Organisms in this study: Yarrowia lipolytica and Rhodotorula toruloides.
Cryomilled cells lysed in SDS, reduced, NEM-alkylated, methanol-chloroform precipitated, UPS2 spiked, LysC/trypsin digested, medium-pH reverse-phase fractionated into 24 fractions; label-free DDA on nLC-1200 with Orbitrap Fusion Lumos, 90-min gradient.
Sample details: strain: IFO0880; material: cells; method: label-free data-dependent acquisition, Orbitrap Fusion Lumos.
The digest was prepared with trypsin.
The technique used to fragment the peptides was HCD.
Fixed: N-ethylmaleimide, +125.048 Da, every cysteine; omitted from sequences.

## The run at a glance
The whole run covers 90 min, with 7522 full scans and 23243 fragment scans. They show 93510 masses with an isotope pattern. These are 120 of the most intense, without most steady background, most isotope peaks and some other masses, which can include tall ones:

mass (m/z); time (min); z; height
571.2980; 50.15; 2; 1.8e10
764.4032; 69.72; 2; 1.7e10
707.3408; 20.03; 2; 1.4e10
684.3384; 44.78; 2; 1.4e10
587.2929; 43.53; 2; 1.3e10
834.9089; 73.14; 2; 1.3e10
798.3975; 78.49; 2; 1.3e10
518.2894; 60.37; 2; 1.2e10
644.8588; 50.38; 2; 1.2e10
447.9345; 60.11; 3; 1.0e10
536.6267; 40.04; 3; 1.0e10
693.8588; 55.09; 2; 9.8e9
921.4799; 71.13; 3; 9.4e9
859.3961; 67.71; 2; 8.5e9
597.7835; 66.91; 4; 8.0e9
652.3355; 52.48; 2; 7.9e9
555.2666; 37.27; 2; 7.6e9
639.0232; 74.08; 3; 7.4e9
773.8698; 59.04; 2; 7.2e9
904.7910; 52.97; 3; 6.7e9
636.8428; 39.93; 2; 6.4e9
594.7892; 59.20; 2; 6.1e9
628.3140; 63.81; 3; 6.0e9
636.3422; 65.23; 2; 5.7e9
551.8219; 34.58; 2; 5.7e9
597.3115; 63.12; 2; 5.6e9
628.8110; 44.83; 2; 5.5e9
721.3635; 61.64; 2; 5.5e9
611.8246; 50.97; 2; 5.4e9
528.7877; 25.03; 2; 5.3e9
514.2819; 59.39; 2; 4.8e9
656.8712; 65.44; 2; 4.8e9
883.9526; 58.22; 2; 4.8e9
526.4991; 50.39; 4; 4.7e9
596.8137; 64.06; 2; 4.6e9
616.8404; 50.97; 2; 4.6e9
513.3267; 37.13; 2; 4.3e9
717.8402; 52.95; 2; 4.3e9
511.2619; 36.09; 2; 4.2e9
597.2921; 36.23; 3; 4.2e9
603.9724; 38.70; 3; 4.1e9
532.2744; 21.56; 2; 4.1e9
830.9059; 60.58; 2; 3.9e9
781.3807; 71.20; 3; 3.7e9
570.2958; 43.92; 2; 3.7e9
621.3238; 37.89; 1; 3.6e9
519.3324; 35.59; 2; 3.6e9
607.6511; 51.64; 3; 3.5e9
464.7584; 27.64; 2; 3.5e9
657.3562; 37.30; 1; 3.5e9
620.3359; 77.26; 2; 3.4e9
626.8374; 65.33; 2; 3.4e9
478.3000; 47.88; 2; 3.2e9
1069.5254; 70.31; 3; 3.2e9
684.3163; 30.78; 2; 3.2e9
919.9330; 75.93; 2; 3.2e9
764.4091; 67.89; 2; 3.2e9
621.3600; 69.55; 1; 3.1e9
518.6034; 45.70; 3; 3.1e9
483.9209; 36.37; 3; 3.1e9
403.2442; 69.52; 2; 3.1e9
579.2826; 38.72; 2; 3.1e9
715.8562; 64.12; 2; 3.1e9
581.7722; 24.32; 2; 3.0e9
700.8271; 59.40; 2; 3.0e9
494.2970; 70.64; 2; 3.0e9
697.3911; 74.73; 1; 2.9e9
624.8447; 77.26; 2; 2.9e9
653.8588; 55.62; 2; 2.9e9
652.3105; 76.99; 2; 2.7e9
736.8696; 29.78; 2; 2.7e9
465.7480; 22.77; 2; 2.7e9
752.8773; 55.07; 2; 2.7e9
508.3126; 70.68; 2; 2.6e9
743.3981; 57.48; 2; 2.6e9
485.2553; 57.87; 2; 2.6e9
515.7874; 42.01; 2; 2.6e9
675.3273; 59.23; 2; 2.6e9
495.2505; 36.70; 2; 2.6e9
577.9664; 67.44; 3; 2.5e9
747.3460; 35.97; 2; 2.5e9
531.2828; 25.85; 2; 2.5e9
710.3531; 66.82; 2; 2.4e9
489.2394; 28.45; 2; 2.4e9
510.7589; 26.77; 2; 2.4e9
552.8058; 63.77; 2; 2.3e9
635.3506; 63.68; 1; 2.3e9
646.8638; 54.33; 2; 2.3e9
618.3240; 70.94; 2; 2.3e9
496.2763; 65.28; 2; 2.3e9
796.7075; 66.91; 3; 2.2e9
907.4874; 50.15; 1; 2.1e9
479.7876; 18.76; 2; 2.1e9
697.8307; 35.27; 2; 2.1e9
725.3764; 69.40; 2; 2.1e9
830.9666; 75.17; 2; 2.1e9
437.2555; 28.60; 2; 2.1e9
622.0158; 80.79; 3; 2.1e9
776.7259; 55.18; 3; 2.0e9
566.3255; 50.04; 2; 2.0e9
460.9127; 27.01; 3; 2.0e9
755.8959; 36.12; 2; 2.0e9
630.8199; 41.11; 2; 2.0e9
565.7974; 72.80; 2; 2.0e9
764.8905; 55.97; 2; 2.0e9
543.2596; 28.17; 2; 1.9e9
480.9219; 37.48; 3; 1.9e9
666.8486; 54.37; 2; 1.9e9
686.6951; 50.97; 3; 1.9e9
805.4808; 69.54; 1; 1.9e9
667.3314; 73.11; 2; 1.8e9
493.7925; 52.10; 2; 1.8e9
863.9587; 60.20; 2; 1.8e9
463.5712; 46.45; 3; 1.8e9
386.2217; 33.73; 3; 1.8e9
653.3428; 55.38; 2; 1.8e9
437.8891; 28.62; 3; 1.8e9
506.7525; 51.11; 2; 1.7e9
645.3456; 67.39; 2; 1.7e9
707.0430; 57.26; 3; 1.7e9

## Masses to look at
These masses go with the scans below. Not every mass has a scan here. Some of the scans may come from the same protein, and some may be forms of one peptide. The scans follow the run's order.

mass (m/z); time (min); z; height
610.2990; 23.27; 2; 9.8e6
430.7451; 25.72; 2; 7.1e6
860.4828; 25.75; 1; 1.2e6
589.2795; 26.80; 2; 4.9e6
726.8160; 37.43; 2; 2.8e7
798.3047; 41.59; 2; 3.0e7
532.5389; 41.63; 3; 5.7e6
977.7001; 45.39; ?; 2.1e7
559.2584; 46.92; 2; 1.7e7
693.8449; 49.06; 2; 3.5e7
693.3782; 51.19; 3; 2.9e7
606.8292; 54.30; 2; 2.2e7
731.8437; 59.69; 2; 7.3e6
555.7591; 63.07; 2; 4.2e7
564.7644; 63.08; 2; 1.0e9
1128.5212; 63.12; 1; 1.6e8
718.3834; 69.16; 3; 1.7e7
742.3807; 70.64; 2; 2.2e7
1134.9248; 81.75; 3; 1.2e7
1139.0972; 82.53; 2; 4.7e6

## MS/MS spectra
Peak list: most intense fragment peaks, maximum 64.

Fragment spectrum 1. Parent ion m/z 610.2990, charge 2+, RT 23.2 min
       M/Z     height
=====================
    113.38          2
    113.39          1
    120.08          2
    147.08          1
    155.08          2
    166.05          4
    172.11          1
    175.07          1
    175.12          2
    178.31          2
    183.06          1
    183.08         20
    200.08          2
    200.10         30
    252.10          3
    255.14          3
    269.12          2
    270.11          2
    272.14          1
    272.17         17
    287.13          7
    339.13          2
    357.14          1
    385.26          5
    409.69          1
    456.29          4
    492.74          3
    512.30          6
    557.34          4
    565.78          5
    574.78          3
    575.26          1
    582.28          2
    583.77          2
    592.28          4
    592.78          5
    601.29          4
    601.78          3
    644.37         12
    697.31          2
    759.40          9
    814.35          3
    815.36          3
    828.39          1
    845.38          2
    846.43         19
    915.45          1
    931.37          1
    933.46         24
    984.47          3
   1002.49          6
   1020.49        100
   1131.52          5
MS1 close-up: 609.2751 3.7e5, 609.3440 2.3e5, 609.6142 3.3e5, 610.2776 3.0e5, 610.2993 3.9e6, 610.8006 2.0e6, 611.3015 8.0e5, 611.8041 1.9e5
Fragment matches: 175.12 -> y1 +R, 272.17 -> y2 +P, 385.26 -> y3 +L, 456.29 -> y4 +A, 557.34 -> y5 +T, 644.37 -> y6 +S, 759.40 -> y7 +D, 846.43 -> y8 +S, 933.46 -> y9 +S, 1020.49 -> y10 +S, 574.78 -> y11^2+ +Q, 200.10 -> b2 +AQ, 287.13 -> b3 +S, 255.14 -> y2-NH3, 915.45 -> y9-H2O, 1002.49 -> y10-H2O, 1131.52 -> y11-NH3, 565.78 -> y11-H2O^2+, 183.08 -> b2-NH3, 269.12 -> b3-H2O, 270.11 -> b3-NH3, 357.14 -> b4-NH3, 172.11 -> a2, 601.29 -> precursor-H2O^2+, 601.78 -> precursor-NH3^2+, 147.08 -> int SS-CO, 175.07 -> int SS
Candidate: AQSSSDSTALPR
Confidence: confident
Close rivals: none

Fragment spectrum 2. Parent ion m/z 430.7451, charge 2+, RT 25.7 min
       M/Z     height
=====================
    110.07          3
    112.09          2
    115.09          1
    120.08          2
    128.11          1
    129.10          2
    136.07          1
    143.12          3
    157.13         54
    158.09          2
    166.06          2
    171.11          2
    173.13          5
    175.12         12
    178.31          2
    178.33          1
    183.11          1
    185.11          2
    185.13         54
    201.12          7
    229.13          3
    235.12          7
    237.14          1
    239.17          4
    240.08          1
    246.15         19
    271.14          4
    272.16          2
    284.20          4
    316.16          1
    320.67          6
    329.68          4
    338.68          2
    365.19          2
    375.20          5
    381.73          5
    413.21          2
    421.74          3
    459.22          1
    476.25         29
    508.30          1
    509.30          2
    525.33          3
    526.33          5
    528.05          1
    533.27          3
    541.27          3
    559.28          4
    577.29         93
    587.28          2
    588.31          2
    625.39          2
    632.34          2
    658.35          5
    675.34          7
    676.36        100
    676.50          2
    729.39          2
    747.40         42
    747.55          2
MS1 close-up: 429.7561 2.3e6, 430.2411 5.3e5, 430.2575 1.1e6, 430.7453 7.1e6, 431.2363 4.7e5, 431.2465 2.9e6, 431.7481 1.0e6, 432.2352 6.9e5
Fragment matches: 175.12 -> y1 +R, 246.15 -> y2 +A, 375.20 -> y3 +E, 476.25 -> y4 +T, 577.29 -> y5 +T, 676.36 -> y6 +V, 338.68 -> y6^2+, 747.40 -> y7 +A, 185.13 -> b2 +LA, 284.20 -> b3 +V, 158.09 -> y1-NH3, 229.13 -> y2-NH3, 459.22 -> y4-NH3, 559.28 -> y5-H2O, 658.35 -> y6-H2O, 329.68 -> y6-H2O^2+, 729.39 -> y7-H2O, 365.19 -> y7-H2O^2+, 157.13 -> a2, 421.74 -> precursor-H2O^2+, 143.12 -> int AV-CO, 171.11 -> int AV, 173.13 -> int VT-CO, 183.11 -> int VT-H2O, 201.12 -> int VT, 272.16 -> int AVT, 112.09 -> immonium R-NH3
Candidate: LAVTTEAR
Confidence: confident
Close rivals: none

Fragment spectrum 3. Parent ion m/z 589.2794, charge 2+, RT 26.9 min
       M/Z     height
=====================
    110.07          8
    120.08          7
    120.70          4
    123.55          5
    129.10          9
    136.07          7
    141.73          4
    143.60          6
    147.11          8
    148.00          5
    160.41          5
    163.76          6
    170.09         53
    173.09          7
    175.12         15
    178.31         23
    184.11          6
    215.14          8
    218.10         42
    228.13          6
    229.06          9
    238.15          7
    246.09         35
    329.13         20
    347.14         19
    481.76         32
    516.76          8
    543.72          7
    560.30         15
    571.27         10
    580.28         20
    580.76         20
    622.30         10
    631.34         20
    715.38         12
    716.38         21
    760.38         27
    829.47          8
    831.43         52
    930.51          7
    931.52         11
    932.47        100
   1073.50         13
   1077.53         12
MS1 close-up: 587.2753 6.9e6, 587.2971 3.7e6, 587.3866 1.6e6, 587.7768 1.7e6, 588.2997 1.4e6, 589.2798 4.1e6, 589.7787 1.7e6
Fragment matches: 147.11 -> y1 +K, 560.30 -> y5, 631.34 -> y6 +A, 760.38 -> y7 +E, 831.43 -> y8 +A, 932.47 -> y9 +T, 246.09 -> b2 +NM, 347.14 -> b3 +T, 129.10 -> y1-H2O, 229.06 -> b2-NH3, 329.13 -> b3-H2O, 218.10 -> a2, 580.28 -> precursor-H2O^2+, 580.76 -> precursor-NH3^2+, 173.09 -> int TA
Candidate: NMTAEAAENVK
Confidence: confident
Close rivals: none

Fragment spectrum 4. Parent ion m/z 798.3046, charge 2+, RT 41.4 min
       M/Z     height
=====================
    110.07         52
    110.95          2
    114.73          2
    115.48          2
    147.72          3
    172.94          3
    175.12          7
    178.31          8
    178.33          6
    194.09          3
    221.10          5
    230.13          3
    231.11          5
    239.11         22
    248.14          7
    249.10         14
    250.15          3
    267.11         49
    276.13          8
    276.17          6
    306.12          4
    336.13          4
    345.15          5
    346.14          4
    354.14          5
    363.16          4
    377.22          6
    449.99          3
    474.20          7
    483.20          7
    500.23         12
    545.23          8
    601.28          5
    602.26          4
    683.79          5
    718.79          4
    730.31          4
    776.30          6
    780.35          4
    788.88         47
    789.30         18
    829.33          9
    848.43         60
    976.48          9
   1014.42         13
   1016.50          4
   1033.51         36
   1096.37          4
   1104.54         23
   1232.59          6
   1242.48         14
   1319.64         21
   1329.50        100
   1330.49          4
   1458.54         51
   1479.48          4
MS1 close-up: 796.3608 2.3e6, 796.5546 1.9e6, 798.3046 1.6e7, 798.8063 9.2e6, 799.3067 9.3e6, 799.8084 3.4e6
Fragment matches: 175.12 -> y1 +R, 500.23 -> y3 +PC, 601.28 -> y4 +T, 829.33 -> y5 +C, 1014.42 -> y7 +GQ, 1242.48 -> y8 +C, 1329.50 -> y9 +S, 1458.54 -> y10 +E, 267.11 -> b2 +HE, 354.14 -> b3 +S, 1096.37 -> b8, 483.20 -> y3-NH3, 249.10 -> b2-H2O, 336.13 -> b3-H2O, 239.11 -> a2, 789.30 -> precursor-H2O^2+, 110.07 -> immonium H
Candidate: HESCGQCTPCR
Confidence: confident
Close rivals: none

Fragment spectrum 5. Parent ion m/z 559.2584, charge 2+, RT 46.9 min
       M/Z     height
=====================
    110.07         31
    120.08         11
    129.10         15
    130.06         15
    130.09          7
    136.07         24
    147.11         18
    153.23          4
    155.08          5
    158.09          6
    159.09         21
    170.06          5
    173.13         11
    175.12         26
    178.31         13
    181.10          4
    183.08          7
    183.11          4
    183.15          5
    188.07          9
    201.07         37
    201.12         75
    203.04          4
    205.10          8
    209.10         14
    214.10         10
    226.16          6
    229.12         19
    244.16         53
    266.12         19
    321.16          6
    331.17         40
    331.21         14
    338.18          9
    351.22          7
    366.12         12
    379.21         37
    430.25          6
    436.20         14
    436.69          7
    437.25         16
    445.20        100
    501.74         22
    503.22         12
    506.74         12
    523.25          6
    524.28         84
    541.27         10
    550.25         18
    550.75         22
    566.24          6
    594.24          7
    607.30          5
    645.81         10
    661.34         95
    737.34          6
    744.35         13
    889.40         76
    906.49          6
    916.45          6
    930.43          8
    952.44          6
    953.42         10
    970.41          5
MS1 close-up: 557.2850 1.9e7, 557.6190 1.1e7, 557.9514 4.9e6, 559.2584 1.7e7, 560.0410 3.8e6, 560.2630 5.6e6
Fragment matches: 175.12 -> y1 +R, 338.18 -> y2 +Y, 437.25 -> y3 +V, 524.28 -> y4 +S, 661.34 -> y5 +H, 331.17 -> y5^2+, 889.40 -> y6 +C, 445.20 -> y6^2+, 501.74 -> y7^2+ +L, 229.12 -> b2 +DL, 158.09 -> y1-NH3, 321.16 -> y2-NH3, 436.20 -> y6-H2O^2+, 436.69 -> y6-NH3^2+, 201.12 -> a2, 550.25 -> precursor-H2O^2+, 366.12 -> int CH, 110.07 -> immonium H, 136.07 -> immonium Y, 550.75 -> precursor-H2O^2+ M+1
Candidate: DLCHSVYR
Confidence: confident
Close rivals: none

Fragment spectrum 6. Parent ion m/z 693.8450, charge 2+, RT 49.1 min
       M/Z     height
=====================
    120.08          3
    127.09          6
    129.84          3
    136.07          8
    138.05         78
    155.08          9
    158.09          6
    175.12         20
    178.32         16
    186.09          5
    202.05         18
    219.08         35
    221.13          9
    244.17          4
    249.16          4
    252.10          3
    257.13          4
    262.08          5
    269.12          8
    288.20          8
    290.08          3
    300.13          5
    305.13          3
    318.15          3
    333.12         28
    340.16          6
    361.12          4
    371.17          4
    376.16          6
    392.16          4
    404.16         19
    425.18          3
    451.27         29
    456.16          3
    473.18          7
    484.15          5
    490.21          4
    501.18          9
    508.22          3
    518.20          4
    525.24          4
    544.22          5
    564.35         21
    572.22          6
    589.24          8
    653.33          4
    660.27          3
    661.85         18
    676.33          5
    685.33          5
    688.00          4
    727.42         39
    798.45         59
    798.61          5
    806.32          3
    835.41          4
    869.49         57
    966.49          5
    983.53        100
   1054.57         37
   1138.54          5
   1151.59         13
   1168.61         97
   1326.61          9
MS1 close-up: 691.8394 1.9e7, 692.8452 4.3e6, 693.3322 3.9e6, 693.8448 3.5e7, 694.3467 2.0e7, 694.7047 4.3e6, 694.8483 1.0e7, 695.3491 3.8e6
Fragment matches: 175.12 -> y1 +R, 288.20 -> y2 +I, 451.27 -> y3 +Y, 564.35 -> y4 +I, 727.42 -> y5 +Y, 798.45 -> y6 +A, 869.49 -> y7 +A, 983.53 -> y8 +N, 1054.57 -> y9 +A, 1168.61 -> y10 +N, 219.08 -> b2 +AM[Oxidation], 333.12 -> b3 +N, 404.16 -> b4 +A, 518.20 -> b5 +N, 589.24 -> b6 +A, 660.27 -> b7 +A, 158.09 -> y1-NH3, 966.49 -> y8-NH3, 1151.59 -> y10-NH3, 155.08 -> b2-CH4SO, 269.12 -> b3-CH4SO, 340.16 -> b4-CH4SO, 501.18 -> b5-NH3, 525.24 -> b6-CH4SO, 572.22 -> b6-NH3, 806.32 -> b8-NH3, 305.13 -> a3, 376.16 -> a4, 490.21 -> a5, 661.85 -> precursor-CH4SO^2+, 685.33 -> precursor-NH3^2+, 186.09 -> int NA, 257.13 -> int ANA, 262.08 -> int M[Oxidation]N, 300.13 -> int NAN, 371.17 -> int NANA, 136.07 -> immonium Y
Candidate: AM[Oxidation]NANAAYIYIR
Confidence: confident
Close rivals: none

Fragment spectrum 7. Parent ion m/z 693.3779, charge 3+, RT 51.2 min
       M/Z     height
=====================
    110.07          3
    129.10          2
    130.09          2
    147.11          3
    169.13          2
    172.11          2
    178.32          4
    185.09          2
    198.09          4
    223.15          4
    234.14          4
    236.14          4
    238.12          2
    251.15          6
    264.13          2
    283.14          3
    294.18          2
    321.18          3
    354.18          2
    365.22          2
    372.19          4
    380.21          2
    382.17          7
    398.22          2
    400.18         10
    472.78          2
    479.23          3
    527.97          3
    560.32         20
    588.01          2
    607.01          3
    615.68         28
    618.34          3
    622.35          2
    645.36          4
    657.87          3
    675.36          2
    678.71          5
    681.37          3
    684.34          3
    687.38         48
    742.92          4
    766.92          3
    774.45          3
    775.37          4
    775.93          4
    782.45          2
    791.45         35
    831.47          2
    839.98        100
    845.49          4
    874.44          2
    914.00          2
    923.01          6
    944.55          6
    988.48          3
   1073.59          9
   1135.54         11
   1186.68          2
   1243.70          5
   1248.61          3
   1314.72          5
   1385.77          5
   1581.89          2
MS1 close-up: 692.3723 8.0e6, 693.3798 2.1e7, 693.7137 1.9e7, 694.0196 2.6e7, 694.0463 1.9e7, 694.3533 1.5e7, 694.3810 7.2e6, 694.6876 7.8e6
Fragment matches: no assignments
Candidate: no confident match

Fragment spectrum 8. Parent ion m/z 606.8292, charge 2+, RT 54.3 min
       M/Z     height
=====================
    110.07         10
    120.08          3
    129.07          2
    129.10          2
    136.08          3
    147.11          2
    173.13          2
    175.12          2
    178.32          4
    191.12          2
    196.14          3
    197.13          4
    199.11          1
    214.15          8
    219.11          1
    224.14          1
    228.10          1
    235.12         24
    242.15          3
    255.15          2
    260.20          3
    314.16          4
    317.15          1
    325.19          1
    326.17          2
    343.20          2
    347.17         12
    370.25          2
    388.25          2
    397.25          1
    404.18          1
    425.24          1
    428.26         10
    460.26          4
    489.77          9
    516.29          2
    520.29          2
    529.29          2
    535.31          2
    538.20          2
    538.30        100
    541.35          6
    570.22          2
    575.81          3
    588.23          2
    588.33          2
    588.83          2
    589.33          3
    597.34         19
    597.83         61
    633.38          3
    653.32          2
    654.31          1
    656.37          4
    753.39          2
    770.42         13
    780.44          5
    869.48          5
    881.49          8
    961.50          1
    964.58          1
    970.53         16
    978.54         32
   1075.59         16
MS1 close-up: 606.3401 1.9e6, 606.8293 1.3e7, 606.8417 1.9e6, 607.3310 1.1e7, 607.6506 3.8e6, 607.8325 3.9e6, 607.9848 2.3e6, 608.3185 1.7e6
Fragment matches: 175.12 -> y1 +R, 520.29 -> y4 +FTP, 633.38 -> y5 +I, 780.44 -> y6 +F, 881.49 -> y7 +T, 978.54 -> y8 +P, 489.77 -> y8^2+, 1075.59 -> y9 +P, 538.30 -> y9^2+, 235.12 -> b2 +HP, 255.15 -> y2-NH3, 961.50 -> y8-NH3, 529.29 -> y9-H2O^2+, 314.16 -> b3-H2O, 597.83 -> precursor-H2O^2+, 199.11 -> int PT, 110.07 -> immonium H, 120.08 -> immonium F
Candidate: HPPTFIFTPR
Confidence: confident
Close rivals: none

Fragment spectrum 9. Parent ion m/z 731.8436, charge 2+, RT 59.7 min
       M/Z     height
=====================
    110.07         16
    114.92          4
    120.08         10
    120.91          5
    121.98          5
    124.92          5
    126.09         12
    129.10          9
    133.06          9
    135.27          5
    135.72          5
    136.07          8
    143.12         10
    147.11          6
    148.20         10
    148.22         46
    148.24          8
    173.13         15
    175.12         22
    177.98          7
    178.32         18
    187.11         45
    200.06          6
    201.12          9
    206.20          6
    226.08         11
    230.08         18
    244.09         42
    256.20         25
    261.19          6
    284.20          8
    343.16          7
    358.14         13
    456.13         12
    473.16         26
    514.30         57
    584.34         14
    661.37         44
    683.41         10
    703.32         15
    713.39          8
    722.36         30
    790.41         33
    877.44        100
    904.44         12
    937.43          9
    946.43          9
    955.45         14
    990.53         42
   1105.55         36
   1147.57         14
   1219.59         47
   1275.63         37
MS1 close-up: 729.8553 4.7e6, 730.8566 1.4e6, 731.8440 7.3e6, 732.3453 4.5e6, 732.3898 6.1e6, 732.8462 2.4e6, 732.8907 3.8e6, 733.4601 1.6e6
Fragment matches: 175.12 -> y1 +R, 514.30 -> y4 +PIE, 661.37 -> y5 +F, 790.41 -> y6 +E, 877.44 -> y7 +S, 990.53 -> y8 +L, 1105.55 -> y9 +D, 1219.59 -> y10 +N, 244.09 -> b2 +DQ, 358.14 -> b3 +N, 473.16 -> b4 +D, 226.08 -> b2-H2O, 456.13 -> b4-NH3, 173.13 -> int LS-CO, 201.12 -> int LS, 230.08 -> int ND, 343.16 -> int NDL, 120.08 -> immonium F
Candidate: DQNDLSEFPIER
Confidence: confident
Close rivals: none

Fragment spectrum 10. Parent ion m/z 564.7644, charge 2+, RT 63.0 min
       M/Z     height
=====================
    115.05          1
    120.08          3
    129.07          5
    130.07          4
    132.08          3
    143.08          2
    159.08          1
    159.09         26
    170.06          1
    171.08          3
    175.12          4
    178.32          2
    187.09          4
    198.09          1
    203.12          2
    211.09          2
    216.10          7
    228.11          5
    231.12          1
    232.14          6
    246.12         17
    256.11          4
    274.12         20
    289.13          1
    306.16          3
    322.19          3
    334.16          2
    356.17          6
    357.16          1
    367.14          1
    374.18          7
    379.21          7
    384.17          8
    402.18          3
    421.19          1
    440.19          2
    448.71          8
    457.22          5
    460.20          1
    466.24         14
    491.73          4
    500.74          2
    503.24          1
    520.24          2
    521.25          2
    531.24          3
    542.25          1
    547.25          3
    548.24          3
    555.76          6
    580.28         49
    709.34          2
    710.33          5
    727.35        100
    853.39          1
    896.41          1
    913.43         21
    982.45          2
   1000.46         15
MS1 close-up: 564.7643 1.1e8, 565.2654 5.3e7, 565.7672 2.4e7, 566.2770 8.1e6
Fragment matches: 175.12 -> y1 +R, 232.14 -> y2 +G, 379.21 -> y3 +F, 466.24 -> y4 +S, 580.28 -> y5 +N, 727.35 -> y6 +F, 913.43 -> y7 +W, 457.22 -> y7^2+, 1000.46 -> y8 +S, 500.74 -> y8^2+, 129.07 -> b2 +GA, 216.10 -> b3 +S, 402.18 -> b4 +W, 709.34 -> y6-H2O, 710.33 -> y6-NH3, 896.41 -> y7-NH3, 448.71 -> y7-NH3^2+, 982.45 -> y8-H2O, 491.73 -> y8-H2O^2+, 198.09 -> b3-H2O, 384.17 -> b4-H2O, 531.24 -> b5-H2O, 374.18 -> a4, 555.76 -> precursor-H2O^2+, 159.08 -> int AS, 246.12 -> int SW-CO, 256.11 -> int SW-H2O, 274.12 -> int SW, 306.16 -> int WF-CO, 334.16 -> int WF, 421.19 -> int SWF, 120.08 -> immonium F, 159.09 -> immonium W
Candidate: GASWFNSFGR
Confidence: confident
Close rivals: none

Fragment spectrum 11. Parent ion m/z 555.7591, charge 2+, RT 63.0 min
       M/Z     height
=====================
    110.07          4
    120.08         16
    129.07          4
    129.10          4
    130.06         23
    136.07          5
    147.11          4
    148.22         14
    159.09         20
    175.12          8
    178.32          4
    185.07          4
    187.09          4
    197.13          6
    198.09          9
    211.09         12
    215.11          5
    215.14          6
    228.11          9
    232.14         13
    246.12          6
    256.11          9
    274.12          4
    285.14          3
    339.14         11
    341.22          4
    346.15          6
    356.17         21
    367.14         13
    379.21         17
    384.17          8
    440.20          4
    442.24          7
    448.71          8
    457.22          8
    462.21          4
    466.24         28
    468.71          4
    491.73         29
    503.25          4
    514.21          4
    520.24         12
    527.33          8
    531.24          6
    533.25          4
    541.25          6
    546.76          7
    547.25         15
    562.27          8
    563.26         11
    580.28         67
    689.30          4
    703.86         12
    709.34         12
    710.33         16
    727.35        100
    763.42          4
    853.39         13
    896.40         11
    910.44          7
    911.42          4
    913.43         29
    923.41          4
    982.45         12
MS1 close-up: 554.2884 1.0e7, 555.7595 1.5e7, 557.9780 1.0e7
Compared with scan 10, the neutral mass is about 18.01 Da lighter. Recurring here: scan 10's y1, y2, y3, y4, y5, y6, y7 and y7^2+. Shifted by that mass, divided by the ion's charge: that scan's b3 to 198.09, b4 to 384.17, y8 to 982.45, y8^2+ to 491.73.
Fragment matches: 175.12 -> y1 +R, 232.14 -> y2 +G, 379.21 -> y3 +F, 466.24 -> y4 +S, 580.28 -> y5 +N, 727.35 -> y6 +F, 913.43 -> y7 +W, 457.22 -> y7^2+, 982.45 -> y8 +S[Dehydrated], 491.73 -> y8^2+, 129.07 -> b2 +GA, 198.09 -> b3 +S[Dehydrated], 384.17 -> b4 +W, 531.24 -> b5 +F, 215.11 -> y2-NH3, 562.27 -> y5-H2O, 563.26 -> y5-NH3, 709.34 -> y6-H2O, 710.33 -> y6-NH3, 896.40 -> y7-NH3, 448.71 -> y7-NH3^2+, 356.17 -> a4, 546.76 -> precursor-H2O^2+, 547.25 -> precursor-NH3^2+, 228.11 -> int S[Dehydrated]W-CO, 256.11 -> int S[Dehydrated]W, 120.08 -> immonium F, 159.09 -> immonium W
Candidate: GAS[Dehydrated]WFNSFGR
Confidence: fairly confident
Close rivals: none

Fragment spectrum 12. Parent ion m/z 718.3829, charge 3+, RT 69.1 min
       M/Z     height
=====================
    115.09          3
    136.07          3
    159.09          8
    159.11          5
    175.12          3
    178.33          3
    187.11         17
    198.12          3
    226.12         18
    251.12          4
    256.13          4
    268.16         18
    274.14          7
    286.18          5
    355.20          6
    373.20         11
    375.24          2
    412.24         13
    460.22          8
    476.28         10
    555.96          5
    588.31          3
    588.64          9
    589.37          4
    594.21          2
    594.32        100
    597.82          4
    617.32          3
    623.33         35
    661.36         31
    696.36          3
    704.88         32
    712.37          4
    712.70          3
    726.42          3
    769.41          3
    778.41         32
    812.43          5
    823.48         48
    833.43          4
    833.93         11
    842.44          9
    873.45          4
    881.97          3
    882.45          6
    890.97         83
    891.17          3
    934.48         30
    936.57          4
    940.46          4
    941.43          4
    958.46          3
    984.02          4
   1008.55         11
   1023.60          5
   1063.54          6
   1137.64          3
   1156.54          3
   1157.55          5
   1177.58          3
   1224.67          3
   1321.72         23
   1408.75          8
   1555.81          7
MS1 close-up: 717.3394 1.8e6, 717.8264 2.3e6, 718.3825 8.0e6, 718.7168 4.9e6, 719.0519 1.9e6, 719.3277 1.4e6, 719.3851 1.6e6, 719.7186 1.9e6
Fragment matches: 175.12 -> y1 +R, 375.24 -> y3 +LS, 476.28 -> y4 +T, 589.37 -> y5 +I, 726.42 -> y6 +H, 823.48 -> y7 +P, 412.24 -> y7^2+, 936.57 -> y8 +L, 1023.60 -> y9 +S, 1137.64 -> y10 +N, 1224.67 -> y11 +S, 1321.72 -> y12 +P, 661.36 -> y12^2+, 1408.75 -> y13 +S, 704.88 -> y13^2+, 1555.81 -> y14 +F, 778.41 -> y14^2+, 842.44 -> y15^2+ +Q, 890.97 -> y16^2+ +P, 934.48 -> y17^2+ +S, 623.33 -> y17^3+, 984.02 -> y18^2+ +V, 187.11 -> b2 +VS, 286.18 -> b3 +V, 696.36 -> y13-NH3^2+, 769.41 -> y14-H2O^2+, 833.43 -> y15-H2O^2+, 833.93 -> y15-NH3^2+, 881.97 -> y16-H2O^2+, 882.45 -> y16-NH3^2+, 268.16 -> b3-H2O, 355.20 -> b4-H2O, 159.11 -> a2, 712.37 -> precursor-H2O^3+, 198.12 -> int PQ-CO, 226.12 -> int PQ, 256.13 -> int SVS-H2O, 274.14 -> int SVS, 460.22 -> int SPQF
Candidate: VSVSPQFSPSNSLPHITLSR
Confidence: confident
Close rivals: none

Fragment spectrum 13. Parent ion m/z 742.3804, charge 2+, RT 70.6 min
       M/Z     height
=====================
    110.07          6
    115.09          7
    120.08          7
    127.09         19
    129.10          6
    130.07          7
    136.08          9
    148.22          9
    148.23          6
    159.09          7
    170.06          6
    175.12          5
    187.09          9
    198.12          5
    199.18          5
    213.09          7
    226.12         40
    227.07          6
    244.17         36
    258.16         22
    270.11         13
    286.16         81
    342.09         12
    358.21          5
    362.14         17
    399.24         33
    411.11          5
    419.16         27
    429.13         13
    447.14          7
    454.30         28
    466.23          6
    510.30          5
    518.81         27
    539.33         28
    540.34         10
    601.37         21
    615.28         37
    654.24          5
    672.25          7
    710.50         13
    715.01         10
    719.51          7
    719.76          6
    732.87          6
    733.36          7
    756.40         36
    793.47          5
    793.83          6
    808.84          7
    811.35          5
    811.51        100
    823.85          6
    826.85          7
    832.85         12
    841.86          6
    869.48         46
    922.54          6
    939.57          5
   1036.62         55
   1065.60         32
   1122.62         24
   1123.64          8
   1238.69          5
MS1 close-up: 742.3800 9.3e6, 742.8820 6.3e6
Fragment matches: 244.17 -> y2 +PK, 454.30 -> y4 +PL, 601.37 -> y5 +F, 811.51 -> y7 +PI, 939.57 -> y8 +Q, 1036.62 -> y9 +P, 518.81 -> y9^2+, 1123.64 -> y10 +S, 447.14 -> b4, 672.25 -> b6 +PQ, 129.10 -> y1-H2O, 922.54 -> y8-NH3, 510.30 -> y9-NH3^2+, 227.07 -> b2-H2O, 342.09 -> b3-H2O, 429.13 -> b4-H2O, 654.24 -> b6-H2O, 732.87 -> precursor-H2O^2+, 733.36 -> precursor-NH3^2+, 358.21 -> int PIF, 120.08 -> immonium F
Candidate: EDDSPQPIFPLPK isolated at M+1
Confidence: confident
Close rivals: none

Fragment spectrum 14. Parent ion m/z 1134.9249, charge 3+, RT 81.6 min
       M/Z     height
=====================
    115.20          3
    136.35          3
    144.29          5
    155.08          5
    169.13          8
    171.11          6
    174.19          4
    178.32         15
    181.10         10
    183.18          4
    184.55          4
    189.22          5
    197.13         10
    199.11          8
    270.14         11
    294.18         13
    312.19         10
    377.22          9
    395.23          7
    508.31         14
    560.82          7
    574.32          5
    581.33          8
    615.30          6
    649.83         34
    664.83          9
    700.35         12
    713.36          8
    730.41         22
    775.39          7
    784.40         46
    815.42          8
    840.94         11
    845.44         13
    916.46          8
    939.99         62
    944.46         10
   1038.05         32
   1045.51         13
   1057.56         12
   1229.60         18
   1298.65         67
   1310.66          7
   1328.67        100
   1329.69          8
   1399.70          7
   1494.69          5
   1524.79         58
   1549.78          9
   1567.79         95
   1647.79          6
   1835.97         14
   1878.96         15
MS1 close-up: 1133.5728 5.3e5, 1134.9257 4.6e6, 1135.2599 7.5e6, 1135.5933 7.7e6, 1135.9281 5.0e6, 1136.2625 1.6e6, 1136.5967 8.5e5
Fragment matches: 574.32 -> y5, 730.41 -> y7 +GV, 845.44 -> y8 +N[Deamidated], 916.46 -> y9 +A, 1045.51 -> y10 +E, 1298.65 -> y13 +PGV, 649.83 -> y13^2+, 1399.70 -> y14 +T, 700.35 -> y14^2+, 1567.79 -> y16 +PA, 784.40 -> y16^2+, 840.94 -> y17^2+ +L, 1878.96 -> y19 +PT, 939.99 -> y19^2+, 1038.05 -> y21^2+ +PV, 815.42 -> b9, 944.46 -> b10 +E, 1057.56 -> b11 +I, 1229.60 -> b13 +DG, 615.30 -> b13^2+, 1328.67 -> b14 +V, 664.83 -> b14^2+, 713.36 -> b15^2+ +P, 1524.79 -> b16 +V, 1835.97 -> b19 +PTL, 1549.78 -> y16-H2O, 775.39 -> y16-H2O^2+, 1310.66 -> b14-H2O, 155.08 -> int PG, 169.13 -> int VP-CO, 171.11 -> int PT-CO, 181.10 -> int PT-H2O, 197.13 -> int VP, 199.11 -> int PT, 270.14 -> int PAT, 294.18 -> int PVP, 312.19 -> int PTL, 395.23 -> int PVPT, 508.31 -> int PVPTL, 581.33 -> int PTLPAT
Candidate: KGESISAAAEIDGVPVPTLPATPGVEAN[Deamidated]GVGEQIK
Confidence: fairly confident
Close rivals: none

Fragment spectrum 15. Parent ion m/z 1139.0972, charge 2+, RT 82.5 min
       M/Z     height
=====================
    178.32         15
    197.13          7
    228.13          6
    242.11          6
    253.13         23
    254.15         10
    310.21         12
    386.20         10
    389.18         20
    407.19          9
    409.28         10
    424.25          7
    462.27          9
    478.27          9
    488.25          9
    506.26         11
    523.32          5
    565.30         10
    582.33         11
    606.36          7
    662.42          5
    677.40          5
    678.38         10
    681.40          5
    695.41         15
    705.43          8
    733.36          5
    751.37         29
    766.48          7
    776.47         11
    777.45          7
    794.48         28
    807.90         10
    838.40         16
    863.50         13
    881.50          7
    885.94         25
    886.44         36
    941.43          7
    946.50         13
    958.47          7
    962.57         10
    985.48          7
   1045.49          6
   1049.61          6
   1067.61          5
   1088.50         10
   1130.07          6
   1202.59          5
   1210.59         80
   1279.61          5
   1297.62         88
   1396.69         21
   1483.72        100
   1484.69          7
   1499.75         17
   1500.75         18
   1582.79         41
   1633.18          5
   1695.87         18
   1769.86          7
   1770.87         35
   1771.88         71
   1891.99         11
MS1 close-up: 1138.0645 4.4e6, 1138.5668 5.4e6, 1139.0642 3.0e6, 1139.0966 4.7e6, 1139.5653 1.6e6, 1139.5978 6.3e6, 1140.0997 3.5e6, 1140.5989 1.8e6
Fragment matches: 253.13 -> y2 +PH, 751.37 -> y7, 838.40 -> y8 +S, 985.48 -> y9 +F, 1210.59 -> y11 +PQ, 1297.62 -> y12 +S, 1396.69 -> y13 +V, 1483.72 -> y14 +S, 1582.79 -> y15 +V, 1695.87 -> y16 +L, 1891.99 -> y18 +PV, 946.50 -> y18^2+, 386.20 -> b4, 582.33 -> b6 +PV, 695.41 -> b7 +L, 794.48 -> b8 +V, 881.50 -> b9 +S, 1067.61 -> b11 +VS, 733.36 -> y7-H2O, 1279.61 -> y12-H2O, 254.15 -> b3-H2O, 565.30 -> b6-NH3, 677.40 -> b7-H2O, 678.38 -> b7-NH3, 776.47 -> b8-H2O, 777.45 -> b8-NH3, 863.50 -> b9-H2O, 962.57 -> b10-H2O, 1049.61 -> b11-H2O, 766.48 -> a8, 197.13 -> int PV, 228.13 -> int LN, 310.21 -> int PVL, 409.28 -> int PVLV, 424.25 -> int LNPV
Candidate: ASLNPVLVSVSPQFSPSNSLPH
Confidence: confident
Close rivals: none

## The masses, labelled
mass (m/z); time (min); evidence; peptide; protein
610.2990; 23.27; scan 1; AQSSSDSTALPR; U3 small nucleolar RNA-associated protein 10 (A0A0K3CT51)
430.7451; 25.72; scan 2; LAVTTEAR; U3 small nucleolar RNA-associated protein 10 (A0A0K3CT51)
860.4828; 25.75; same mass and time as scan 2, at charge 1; LAVTTEAR; U3 small nucleolar RNA-associated protein 10 (A0A0K3CT51)
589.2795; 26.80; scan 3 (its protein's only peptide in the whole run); NMTAEAAENVK; Uncharacterized protein (A0A0K3C3Q0) (rests on one peptide)
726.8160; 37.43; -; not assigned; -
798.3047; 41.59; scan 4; HESCGQCTPCR; NADH dehydrogenase [ubiquinone] flavoprotein 1, mitochondrial (A0A511KCS3)
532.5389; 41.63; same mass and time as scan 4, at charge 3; HESCGQCTPCR; NADH dehydrogenase [ubiquinone] flavoprotein 1, mitochondrial (A0A511KCS3)
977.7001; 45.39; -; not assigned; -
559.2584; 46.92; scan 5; DLCHSVYR; U3 small nucleolar RNA-associated protein 10 (A0A0K3CT51)
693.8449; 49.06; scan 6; AM[Oxidation]NANAAYIYIR; NADH dehydrogenase [ubiquinone] flavoprotein 1, mitochondrial (A0A511KCS3)
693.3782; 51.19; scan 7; not assigned; -
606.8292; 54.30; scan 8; HPPTFIFTPR; U3 small nucleolar RNA-associated protein 10 (A0A0K3CT51)
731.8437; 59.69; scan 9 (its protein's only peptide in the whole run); DQNDLSEFPIER; BY PROTMAP: gi|472586935|gb|EMS24434.1| MFS transporter [Rhodosporidium toruloides NP11] gi|647394885|emb|CDR36120.1| RHTO0S01e14686g1_1 [Rhodosporidium toruloides] (A0A0K3C677) (rests on one peptide)
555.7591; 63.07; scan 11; GAS[Dehydrated]WFNSFGR; NADH dehydrogenase [ubiquinone] flavoprotein 1, mitochondrial (A0A511KCS3)
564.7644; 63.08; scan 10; GASWFNSFGR; NADH dehydrogenase [ubiquinone] flavoprotein 1, mitochondrial (A0A511KCS3)
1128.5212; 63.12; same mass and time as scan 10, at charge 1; GASWFNSFGR; NADH dehydrogenase [ubiquinone] flavoprotein 1, mitochondrial (A0A511KCS3)
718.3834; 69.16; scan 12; VSVSPQFSPSNSLPHITLSR; D-lactate dehydratase (A0A0K3CBY2)
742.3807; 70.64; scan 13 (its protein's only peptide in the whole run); EDDSPQPIFPLPK isolated at M+1; Uncharacterized protein (A0A0K3CFQ8) (rests on one peptide)
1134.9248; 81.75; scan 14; KGESISAAAEIDGVPVPTLPATPGVEAN[Deamidated]GVGEQIK; D-lactate dehydratase (A0A0K3CBY2)
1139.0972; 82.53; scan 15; ASLNPVLVSVSPQFSPSNSLPH; D-lactate dehydratase (A0A0K3CBY2)

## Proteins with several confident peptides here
- Scans 1, 2, 5 and 8: 4 peptides of U3 small nucleolar RNA-associated protein 10 (FGENESH: predicted gene_13.77, A0A0K3CT51). These scans cover residues 28-37, 458-469, 815-822 and 1158-1165 of its 2114 residues.
- Scans 4, 6, 10 and 11: 3 peptides of NADH dehydrogenase [ubiquinone] flavoprotein 1, mitochondrial (Rt10032_c05g2190, A0A511KCS3). These scans cover residues 166-177, 276-285 and 394-404 of its 518 residues.
- Scans 12, 14 and 15: 3 peptides of D-lactate dehydratase (FGENESH: predicted gene_1.512, A0A0K3CBY2). These scans cover residues 184-218 and 297-323 of its 462 residues.